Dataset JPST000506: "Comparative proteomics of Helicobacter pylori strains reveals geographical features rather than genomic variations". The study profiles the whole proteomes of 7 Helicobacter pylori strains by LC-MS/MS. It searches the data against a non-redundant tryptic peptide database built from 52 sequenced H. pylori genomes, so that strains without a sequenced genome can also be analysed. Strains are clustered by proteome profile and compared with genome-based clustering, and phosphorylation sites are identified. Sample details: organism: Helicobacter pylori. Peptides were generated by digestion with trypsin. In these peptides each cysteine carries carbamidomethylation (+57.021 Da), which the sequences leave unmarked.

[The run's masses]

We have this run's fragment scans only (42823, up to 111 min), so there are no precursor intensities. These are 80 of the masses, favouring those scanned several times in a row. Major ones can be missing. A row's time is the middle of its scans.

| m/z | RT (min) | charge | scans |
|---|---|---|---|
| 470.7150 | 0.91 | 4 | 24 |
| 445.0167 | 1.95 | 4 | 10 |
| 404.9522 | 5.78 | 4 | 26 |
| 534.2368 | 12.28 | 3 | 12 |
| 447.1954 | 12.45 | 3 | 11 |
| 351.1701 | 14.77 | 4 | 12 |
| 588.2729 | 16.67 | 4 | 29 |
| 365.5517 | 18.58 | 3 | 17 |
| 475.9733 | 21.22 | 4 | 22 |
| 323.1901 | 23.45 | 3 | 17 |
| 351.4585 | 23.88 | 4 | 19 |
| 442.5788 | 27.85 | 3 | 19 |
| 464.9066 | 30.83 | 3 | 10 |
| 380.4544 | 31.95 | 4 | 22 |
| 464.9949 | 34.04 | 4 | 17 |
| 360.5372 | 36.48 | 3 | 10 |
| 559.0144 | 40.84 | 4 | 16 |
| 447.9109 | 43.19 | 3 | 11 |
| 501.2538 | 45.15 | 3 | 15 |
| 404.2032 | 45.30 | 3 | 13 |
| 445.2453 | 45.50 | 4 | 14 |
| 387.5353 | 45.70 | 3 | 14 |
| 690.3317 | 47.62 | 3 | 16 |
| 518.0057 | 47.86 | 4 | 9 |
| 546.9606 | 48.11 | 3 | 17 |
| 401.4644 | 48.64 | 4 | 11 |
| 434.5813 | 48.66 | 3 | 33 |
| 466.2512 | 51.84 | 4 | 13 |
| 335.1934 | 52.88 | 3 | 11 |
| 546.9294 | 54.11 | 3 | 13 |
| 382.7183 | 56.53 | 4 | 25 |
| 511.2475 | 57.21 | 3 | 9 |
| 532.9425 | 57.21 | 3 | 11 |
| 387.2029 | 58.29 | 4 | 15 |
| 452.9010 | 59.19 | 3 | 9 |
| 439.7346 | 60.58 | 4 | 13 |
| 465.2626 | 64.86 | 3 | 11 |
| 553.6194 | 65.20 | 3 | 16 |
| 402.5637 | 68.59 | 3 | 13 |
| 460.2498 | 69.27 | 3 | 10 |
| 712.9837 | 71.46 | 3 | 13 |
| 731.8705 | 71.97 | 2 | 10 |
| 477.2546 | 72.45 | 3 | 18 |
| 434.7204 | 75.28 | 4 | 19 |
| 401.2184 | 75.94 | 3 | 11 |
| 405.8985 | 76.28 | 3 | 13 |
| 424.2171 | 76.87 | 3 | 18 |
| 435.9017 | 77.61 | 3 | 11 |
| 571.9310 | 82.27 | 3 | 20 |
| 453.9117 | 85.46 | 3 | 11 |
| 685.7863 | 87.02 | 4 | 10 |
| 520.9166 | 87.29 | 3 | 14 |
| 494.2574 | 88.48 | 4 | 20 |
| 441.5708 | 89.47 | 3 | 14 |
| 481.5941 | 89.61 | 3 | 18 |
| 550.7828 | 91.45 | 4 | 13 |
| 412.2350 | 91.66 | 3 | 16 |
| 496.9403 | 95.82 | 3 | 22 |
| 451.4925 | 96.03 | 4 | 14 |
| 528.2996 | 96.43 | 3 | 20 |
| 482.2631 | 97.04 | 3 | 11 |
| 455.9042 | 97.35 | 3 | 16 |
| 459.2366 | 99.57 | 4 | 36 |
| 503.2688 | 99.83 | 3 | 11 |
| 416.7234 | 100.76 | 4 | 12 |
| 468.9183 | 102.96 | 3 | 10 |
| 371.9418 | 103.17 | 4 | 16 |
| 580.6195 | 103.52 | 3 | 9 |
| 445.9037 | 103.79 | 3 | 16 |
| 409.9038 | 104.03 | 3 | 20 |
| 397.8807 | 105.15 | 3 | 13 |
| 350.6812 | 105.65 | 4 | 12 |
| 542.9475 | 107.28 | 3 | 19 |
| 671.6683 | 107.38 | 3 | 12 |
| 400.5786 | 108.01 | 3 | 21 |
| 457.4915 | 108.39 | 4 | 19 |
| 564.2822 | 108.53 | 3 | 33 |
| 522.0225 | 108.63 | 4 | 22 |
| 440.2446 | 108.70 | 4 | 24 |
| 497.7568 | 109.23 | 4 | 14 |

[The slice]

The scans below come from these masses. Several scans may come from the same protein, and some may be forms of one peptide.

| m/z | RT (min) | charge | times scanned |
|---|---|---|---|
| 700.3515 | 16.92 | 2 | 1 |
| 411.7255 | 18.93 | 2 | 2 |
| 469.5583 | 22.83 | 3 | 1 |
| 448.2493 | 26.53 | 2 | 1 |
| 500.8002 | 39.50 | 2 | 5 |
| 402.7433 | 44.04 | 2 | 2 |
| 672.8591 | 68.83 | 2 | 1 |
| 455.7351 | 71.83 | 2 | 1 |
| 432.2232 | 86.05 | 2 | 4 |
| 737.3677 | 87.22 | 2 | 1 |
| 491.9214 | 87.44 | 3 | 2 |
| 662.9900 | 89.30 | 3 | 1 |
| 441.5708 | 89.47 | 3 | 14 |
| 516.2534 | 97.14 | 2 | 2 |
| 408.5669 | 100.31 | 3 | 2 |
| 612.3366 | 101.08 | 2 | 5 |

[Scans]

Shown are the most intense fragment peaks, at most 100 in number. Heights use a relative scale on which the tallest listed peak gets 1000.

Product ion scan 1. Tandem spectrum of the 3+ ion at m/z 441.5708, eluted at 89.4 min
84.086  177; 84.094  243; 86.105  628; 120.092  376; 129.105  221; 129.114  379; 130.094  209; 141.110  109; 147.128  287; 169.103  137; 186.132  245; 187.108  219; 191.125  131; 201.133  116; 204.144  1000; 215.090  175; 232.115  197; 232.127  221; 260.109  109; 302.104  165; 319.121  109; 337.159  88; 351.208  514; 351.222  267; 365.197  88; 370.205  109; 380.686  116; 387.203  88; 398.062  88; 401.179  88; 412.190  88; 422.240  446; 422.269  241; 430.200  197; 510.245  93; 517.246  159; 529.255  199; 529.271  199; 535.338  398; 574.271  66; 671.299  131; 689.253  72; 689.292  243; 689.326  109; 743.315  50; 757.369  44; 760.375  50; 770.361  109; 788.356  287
Marked peaks: y3+ (351.208) | y4+ (422.240) | b2+ (260.109) | b4+ (517.246) | b5+ (574.271) | b6+ (689.292) | b7+ (788.356) | y2-NH3+ (187.108) | b7-H2O+ (770.361) | a2+ (232.115) | a7+ (760.375)
Best candidate: CVKEGDVIAFGK, probability 0.99

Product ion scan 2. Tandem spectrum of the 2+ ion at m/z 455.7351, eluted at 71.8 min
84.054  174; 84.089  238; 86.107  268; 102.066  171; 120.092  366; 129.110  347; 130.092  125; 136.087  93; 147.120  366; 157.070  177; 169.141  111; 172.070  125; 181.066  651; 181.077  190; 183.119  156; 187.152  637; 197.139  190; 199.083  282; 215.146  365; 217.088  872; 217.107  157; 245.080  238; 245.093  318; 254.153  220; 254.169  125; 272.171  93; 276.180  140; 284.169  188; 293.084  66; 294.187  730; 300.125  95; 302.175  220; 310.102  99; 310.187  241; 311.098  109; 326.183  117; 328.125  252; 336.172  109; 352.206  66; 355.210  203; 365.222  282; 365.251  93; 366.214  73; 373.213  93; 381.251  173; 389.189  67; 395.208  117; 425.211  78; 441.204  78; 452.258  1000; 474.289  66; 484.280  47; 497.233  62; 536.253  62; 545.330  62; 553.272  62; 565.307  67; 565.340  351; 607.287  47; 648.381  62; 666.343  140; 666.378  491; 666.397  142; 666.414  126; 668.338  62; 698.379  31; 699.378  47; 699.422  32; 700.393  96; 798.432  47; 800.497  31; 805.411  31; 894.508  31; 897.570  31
Marked peaks: y2+ (294.187) | y3+ (365.222) | y4+ (452.258) | y5+ (565.340) | y6+ (666.378) | b2+ (245.080) | y6-H2O+ (648.381) | b4-H2O+ (441.204) | a2+ (217.088) | internal TIS (302.175) | internal TISA (373.213)
Best candidate: DETISAFK, probability 0.99

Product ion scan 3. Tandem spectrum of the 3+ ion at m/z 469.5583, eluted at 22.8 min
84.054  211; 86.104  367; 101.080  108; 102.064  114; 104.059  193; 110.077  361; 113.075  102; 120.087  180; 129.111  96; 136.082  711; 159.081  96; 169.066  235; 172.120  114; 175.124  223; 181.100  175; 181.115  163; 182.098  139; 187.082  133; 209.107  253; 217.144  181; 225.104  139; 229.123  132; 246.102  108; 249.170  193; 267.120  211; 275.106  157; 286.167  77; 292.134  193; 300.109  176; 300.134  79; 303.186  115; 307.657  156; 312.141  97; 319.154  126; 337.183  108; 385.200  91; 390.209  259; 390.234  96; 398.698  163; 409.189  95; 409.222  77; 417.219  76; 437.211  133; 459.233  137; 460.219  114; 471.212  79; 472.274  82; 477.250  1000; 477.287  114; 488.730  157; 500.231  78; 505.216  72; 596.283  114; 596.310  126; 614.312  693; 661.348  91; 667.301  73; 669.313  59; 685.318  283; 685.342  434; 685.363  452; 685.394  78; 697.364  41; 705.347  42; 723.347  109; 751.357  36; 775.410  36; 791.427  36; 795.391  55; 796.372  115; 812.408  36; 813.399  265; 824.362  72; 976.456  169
Marked peaks: y4+ (390.209) | y5+ (477.250) | y6+ (614.312) | y6++ (307.657) | y7+ (685.342) | y8+ (813.399) | y9+ (976.456) | y9++ (488.730) | y5-H2O+ (459.233) | y5-NH3+ (460.219) | y6-H2O+ (596.283) | y8-H2O+ (795.391) | y8-NH3+ (796.372) | internal YQAH (500.231)
Best candidate: EGMLYQAHSSGAR, probability 0.99

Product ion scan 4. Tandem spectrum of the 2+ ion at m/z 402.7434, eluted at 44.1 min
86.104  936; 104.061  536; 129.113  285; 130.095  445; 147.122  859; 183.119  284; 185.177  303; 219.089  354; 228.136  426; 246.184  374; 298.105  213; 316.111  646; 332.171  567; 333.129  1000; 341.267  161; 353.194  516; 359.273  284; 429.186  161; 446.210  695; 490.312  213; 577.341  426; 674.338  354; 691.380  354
Marked peaks: y2+ (246.184) | y3+ (359.273) | y4+ (490.312) | y5+ (577.341) | y6+ (691.380) | b2+ (228.136) | b4+ (446.210) | b4-NH3+ (429.186)
Best candidate: LNSMLVK, probability 0.99

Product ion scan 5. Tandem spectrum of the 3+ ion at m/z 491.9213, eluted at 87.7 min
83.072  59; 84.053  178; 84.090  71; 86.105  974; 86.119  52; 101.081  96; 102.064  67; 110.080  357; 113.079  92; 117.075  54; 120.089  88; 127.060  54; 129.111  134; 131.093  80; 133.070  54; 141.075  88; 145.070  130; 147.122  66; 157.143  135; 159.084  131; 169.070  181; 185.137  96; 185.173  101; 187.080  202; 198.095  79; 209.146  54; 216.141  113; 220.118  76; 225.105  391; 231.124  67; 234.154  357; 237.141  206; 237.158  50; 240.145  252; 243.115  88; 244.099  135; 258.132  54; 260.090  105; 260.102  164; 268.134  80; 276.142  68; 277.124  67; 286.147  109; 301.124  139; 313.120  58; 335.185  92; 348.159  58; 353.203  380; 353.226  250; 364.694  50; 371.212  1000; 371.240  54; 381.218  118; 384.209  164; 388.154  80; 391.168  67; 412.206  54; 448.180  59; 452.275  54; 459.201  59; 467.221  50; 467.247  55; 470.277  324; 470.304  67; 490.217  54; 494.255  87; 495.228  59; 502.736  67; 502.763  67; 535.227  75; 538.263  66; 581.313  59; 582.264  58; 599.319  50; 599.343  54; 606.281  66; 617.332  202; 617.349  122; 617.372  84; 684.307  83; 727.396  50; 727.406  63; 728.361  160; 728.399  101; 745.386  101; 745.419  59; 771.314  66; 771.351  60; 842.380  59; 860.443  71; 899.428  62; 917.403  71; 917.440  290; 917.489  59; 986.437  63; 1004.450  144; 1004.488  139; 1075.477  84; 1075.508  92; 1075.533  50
Marked peaks: y4+ (470.277) | y5+ (617.332) | y6+ (745.386) | y7+ (860.443) | y8+ (917.440) | y9+ (1004.488) | y9++ (502.736) | y10+ (1075.508) | y10++ (538.263) | b10+ (1004.450) | y5-H2O+ (599.319) | y6-H2O+ (727.396) | y6-NH3+ (728.361) | y6-NH3++ (364.694) | y8-H2O+ (899.428) | b3-H2O+ (268.134) | b4-H2O+ (381.218) | b10-H2O+ (986.437)
Best candidate: EGVIASGDQFVHSK, probability 0.99

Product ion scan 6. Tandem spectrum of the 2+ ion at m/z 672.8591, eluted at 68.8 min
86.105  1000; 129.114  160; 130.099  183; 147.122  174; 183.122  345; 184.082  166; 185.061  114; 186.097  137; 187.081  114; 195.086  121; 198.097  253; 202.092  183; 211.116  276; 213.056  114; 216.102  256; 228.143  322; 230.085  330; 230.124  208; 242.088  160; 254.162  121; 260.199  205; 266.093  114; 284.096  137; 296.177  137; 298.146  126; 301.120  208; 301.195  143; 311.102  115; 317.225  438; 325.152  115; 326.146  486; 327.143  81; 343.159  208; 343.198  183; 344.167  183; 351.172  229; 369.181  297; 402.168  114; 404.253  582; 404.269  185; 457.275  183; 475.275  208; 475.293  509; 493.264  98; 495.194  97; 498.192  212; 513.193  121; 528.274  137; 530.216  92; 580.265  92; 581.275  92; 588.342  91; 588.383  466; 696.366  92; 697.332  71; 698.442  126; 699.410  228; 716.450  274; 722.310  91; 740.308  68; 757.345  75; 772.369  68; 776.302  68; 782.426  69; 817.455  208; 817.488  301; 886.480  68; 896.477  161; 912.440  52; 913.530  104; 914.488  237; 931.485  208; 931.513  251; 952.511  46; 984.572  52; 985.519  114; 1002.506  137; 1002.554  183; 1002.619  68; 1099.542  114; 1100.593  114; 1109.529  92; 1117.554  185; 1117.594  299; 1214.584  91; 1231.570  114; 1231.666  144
Marked peaks: y2+ (260.199) | y3+ (317.225) | y4+ (404.253) | y5+ (475.293) | y6+ (588.383) | y8+ (817.488) | y9+ (931.513) | y10+ (1002.554) | y11+ (1117.594) | b3+ (343.159) | b7+ (757.345) | y5-H2O+ (457.275) | y7-NH3+ (699.410) | y9-H2O+ (913.530) | y9-NH3+ (914.488) | y10-H2O+ (984.572) | y10-NH3+ (985.519) | y10-NH3++ (493.264) | y12-NH3+ (1214.584) | b3-H2O+ (325.152) | b7-NH3+ (740.308) | internal ASG (216.102) | internal TQI (343.198)
Best candidate: INDANTQIASGLK, probability 0.99

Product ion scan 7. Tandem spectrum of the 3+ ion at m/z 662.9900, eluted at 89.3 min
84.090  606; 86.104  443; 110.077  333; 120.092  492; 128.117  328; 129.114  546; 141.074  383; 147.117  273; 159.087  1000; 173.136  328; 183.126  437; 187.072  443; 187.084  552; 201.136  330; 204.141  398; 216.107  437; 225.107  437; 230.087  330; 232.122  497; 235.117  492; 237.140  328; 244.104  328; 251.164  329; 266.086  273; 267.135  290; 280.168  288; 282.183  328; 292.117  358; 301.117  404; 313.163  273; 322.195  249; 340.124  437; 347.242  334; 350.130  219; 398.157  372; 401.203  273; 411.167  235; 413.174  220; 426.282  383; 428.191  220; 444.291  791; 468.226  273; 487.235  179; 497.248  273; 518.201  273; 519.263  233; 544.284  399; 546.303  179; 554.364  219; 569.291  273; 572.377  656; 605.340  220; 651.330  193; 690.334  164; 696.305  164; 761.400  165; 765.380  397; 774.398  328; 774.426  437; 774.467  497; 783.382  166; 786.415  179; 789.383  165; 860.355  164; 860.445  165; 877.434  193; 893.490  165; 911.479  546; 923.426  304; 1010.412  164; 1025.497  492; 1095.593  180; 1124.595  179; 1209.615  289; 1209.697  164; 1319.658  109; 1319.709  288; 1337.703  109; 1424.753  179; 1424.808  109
Marked peaks: y5+ (572.377) | y7+ (774.426) | y8+ (911.479) | y11++ (605.340) | y12+ (1337.703) | y13+ (1424.753) | y14++ (786.415) | b2+ (187.072) | b3+ (301.117) | y5-H2O+ (554.364) | y8-H2O+ (893.490) | y12-H2O+ (1319.709)
Best candidate: DANDFSQNALHSDKPSLK, probability 0.90

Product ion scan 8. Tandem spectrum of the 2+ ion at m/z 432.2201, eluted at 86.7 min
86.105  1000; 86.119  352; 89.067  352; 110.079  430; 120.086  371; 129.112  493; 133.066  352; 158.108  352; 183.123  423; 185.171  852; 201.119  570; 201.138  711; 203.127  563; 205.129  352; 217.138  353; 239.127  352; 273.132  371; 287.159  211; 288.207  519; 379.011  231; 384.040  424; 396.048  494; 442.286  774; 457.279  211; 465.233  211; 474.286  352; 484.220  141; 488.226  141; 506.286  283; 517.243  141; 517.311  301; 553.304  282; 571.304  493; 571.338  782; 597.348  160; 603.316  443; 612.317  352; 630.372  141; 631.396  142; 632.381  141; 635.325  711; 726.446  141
Marked peaks: none
Best candidate: no reliable match

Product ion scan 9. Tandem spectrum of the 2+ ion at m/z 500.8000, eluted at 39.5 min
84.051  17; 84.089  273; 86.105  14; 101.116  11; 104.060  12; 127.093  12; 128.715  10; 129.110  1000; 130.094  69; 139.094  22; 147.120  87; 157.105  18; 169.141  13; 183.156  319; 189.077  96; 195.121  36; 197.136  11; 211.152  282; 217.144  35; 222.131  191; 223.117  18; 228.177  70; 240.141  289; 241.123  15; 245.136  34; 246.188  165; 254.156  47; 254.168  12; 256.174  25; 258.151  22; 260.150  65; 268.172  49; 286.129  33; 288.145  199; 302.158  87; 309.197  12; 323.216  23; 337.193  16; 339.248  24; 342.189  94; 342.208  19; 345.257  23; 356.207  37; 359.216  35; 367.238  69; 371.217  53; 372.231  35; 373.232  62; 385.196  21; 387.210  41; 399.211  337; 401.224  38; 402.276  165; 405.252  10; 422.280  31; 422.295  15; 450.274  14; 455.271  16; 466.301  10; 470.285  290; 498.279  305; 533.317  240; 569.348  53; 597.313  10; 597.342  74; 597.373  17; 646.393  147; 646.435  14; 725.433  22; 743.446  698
Marked peaks: y2+ (246.188) | y3+ (345.257) | y4+ (402.276) | y5+ (533.317) | y6+ (646.393) | y7+ (743.446) | y7++ (372.231) | b2+ (258.151) | b2-H2O+ (240.141) | b2-NH3+ (241.123) | b3-H2O+ (337.193) | b4-H2O+ (450.274)
Best candidate: EKPLMGVVK, probability 0.99

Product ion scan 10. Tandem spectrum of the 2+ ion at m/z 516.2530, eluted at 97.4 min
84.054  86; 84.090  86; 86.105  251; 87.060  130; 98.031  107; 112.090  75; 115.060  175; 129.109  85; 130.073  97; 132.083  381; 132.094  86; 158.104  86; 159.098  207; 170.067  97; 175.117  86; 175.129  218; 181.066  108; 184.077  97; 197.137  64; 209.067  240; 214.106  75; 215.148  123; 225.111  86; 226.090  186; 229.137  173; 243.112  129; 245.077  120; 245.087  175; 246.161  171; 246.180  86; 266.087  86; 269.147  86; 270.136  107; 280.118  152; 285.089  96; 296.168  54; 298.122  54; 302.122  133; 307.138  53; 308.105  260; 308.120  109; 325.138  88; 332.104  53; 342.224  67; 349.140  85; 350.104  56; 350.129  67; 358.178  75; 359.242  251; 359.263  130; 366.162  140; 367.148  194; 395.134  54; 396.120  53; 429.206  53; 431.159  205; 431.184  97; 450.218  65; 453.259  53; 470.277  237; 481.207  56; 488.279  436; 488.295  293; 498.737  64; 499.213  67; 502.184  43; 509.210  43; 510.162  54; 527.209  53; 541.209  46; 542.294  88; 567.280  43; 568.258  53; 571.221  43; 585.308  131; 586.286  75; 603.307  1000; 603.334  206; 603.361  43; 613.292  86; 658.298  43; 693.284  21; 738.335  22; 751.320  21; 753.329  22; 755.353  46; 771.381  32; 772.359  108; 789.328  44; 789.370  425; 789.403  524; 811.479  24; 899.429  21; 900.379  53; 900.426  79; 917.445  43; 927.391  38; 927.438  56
Marked peaks: y1+ (175.117) | y3+ (359.242) | y4+ (488.279) | y5+ (603.307) | y6+ (789.403) | y7+ (917.445) | b2+ (243.112) | y4-H2O+ (470.277) | y5-H2O+ (585.308) | y5-NH3+ (586.286) | y6-H2O+ (771.381) | y6-NH3+ (772.359) | y7-H2O+ (899.429) | y7-NH3+ (900.426) | y7-H2O++ (450.218)
Best candidate: NQWDEIAR, probability 0.99

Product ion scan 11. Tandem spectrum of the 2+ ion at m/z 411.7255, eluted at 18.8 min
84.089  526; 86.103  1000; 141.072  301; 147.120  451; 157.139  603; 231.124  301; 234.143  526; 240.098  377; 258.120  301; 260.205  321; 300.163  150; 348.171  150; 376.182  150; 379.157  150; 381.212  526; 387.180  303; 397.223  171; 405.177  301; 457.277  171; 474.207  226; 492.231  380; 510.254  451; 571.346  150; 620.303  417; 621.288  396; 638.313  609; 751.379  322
Marked peaks: y2+ (234.143) | y3+ (381.212) | y4+ (510.254) | y5+ (638.313) | y5-H2O+ (620.303) | y5-NH3+ (621.288) | internal QEF (405.177)
Best candidate: ALQEFSK, probability 0.98

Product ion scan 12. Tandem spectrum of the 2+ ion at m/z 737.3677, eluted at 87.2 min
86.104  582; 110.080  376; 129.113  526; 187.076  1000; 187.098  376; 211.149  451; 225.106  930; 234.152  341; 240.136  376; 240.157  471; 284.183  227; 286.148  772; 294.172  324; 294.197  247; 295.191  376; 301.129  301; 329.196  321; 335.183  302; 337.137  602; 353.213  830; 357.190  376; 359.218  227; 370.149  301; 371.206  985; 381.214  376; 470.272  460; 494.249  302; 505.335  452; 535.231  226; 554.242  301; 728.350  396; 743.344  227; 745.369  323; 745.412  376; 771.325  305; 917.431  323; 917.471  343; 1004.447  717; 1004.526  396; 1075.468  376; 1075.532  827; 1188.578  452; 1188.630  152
Marked peaks: y3+ (371.206) | y4+ (470.272) | y6+ (745.412) | y8+ (917.431) | y10+ (1075.532) | y11+ (1188.578) | b4-H2O+ (381.214)
Best candidate: EGVIASGDQFVHSK, probability 0.90

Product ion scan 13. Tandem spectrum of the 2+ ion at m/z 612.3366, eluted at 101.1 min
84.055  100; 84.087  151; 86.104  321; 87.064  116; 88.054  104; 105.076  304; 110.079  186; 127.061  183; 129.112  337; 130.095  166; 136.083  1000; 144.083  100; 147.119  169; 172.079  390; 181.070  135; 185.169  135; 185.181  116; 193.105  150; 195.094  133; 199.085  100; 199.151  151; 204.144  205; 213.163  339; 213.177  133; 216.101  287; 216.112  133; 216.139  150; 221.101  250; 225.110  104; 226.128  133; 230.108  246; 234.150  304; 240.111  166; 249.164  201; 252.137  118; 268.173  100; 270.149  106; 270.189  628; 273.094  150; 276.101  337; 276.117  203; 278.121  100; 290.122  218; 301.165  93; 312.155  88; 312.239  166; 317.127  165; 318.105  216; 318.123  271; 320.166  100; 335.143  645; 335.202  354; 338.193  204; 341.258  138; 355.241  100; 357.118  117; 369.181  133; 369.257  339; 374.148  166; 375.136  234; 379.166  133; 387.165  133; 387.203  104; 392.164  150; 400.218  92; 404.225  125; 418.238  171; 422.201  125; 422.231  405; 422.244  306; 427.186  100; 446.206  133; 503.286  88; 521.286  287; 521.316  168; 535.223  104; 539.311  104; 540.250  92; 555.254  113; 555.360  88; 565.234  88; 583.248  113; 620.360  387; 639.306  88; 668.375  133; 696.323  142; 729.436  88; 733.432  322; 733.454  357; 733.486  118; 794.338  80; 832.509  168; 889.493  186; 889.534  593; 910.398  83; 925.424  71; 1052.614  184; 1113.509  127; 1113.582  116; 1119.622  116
Marked peaks: y2+ (234.150) | y3+ (335.202) | y4+ (422.231) | y5+ (521.286) | y6+ (620.360) | y7+ (733.454) | y8+ (832.509) | y9+ (889.534) | y10+ (1052.614) | b3+ (335.143) | b4+ (392.164) | b9+ (889.493) | y2-H2O+ (216.139) | y4-H2O+ (404.225) | y5-H2O+ (503.286) | b3-H2O+ (317.127) | b3-NH3+ (318.105) | b4-H2O+ (374.148) | b4-NH3+ (375.136)
Best candidate: NGYGVIVVSTSK, probability 0.99

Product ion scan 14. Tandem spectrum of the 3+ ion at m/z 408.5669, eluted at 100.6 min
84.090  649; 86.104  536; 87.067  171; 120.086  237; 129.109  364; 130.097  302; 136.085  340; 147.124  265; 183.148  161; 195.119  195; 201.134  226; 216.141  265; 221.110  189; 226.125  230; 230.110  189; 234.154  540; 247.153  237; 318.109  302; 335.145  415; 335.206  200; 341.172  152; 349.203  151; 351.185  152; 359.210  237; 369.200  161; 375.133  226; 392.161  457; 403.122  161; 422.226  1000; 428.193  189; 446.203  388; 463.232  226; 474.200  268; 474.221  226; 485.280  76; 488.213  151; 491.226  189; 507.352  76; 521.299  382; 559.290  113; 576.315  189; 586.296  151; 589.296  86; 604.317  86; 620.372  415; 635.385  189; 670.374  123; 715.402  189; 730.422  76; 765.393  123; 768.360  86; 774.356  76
Same neutral mass as scan 13, in a different charge state. Recurring here: that scan's b3+, b4+, y4+, y5+ and y6+.
Marked peaks: y4+ (422.226) | y5+ (521.299) | y6+ (620.372) | b3+ (335.145) | b4+ (392.161) | b5+ (491.226) | b6+ (604.317) | y2-H2O+ (216.141) | b3-NH3+ (318.109) | b4-NH3+ (375.133) | b5-NH3+ (474.200) | b6-H2O+ (586.296)
Best candidate: NGYGVIVVSTSK, probability 0.90

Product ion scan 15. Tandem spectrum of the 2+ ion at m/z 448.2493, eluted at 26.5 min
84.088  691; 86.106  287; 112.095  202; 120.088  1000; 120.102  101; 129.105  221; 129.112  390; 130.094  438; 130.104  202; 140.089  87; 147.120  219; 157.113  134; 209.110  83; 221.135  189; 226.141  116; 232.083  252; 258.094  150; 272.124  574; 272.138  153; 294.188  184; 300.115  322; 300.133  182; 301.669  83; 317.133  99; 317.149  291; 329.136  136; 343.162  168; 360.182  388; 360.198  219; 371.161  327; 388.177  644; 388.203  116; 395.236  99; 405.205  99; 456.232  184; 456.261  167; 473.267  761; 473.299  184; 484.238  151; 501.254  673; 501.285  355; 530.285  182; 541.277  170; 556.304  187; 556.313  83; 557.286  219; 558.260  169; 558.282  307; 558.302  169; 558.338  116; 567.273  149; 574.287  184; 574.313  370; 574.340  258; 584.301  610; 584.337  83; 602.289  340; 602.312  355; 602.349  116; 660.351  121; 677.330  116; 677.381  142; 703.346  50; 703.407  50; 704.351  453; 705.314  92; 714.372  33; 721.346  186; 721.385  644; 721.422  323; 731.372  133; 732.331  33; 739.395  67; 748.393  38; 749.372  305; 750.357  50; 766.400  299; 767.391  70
Marked peaks: y3+ (395.236) | y6+ (739.395) | b2+ (317.133) | b3+ (388.177) | b4+ (501.254) | b5+ (602.312) | b6+ (749.372) | y6-H2O+ (721.385) | b2-NH3+ (300.115) | b4-NH3+ (484.238) | b5-H2O+ (584.301) | b6-H2O+ (731.372) | a1+ (129.112) | a3+ (360.182) | a4+ (473.267) | a5+ (574.313)
Best candidate: RCALTFK, probability 0.95

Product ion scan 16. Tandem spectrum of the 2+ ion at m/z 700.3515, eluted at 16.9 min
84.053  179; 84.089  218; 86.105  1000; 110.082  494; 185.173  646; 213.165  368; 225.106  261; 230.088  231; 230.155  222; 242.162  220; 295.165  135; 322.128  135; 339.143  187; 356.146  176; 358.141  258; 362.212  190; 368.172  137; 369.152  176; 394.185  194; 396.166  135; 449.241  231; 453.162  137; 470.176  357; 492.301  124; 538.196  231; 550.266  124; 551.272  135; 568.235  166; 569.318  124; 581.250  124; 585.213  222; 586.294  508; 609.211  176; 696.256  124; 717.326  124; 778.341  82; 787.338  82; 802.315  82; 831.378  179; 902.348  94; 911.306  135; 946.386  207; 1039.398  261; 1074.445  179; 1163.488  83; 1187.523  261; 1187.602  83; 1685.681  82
Marked peaks: y4+ (449.241) | y5+ (586.294) | y6+ (717.326) | y7+ (831.378) | y8+ (946.386) | y9+ (1074.445) | y10+ (1187.523) | b5+ (569.318)
Best candidate: VIIQDNMHSNTK, probability 0.99

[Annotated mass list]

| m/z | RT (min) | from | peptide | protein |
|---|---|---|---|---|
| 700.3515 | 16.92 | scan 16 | VIIQDNMHSNTK | flgL |
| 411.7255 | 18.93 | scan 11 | ALQEFSK | flgL |
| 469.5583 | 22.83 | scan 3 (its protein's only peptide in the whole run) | EGMLYQAHSSGAR | hrcA (rests on one peptide) |
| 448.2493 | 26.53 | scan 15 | RCALTFK | rpmB |
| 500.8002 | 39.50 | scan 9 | EKPLMGVVK | groES |
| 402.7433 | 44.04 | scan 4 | LNSMLVK | lpxC |
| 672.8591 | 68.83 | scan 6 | INDANTQIASGLK | flgL |
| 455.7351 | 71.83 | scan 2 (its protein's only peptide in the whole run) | DETISAFK | DUF3972 domain-containing protein (A0A1V3BF97) (rests on one peptide) |
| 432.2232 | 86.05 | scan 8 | unlabelled | - |
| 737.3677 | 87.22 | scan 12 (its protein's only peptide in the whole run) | EGVIASGDQFVHSK | Aminodeoxyfutalosine nucleosidase (A0AAX0RL35) (rests on one peptide) |
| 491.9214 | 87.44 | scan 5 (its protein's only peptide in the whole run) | EGVIASGDQFVHSK | Aminodeoxyfutalosine nucleosidase (A0AAX0RL35) (rests on one peptide) |
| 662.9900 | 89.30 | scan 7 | DANDFSQNALHSDKPSLK | flgL |
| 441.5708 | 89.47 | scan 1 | CVKEGDVIAFGK | groES |
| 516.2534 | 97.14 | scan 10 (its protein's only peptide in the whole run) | NQWDEIAR | beta-lactamase (A0A7G1HME6) (rests on one peptide) |
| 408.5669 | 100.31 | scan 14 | NGYGVIVVSTSK | rpsH |
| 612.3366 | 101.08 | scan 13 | NGYGVIVVSTSK | rpsH |

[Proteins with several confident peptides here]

- Scans 1 and 9: 2 peptides of Co-chaperonin GroES (groES, P0A0R3). These scans cover residues 33-41 and 53-64 of its 118 residues.
- Scans 6, 7, 11 and 16: 4 peptides of Flagellar hook-associated protein FlgL (flgL, A0A7K1NYG8). These scans cover residues 23-35, 79-85, 654-665 and 674-691 of its 828 residues.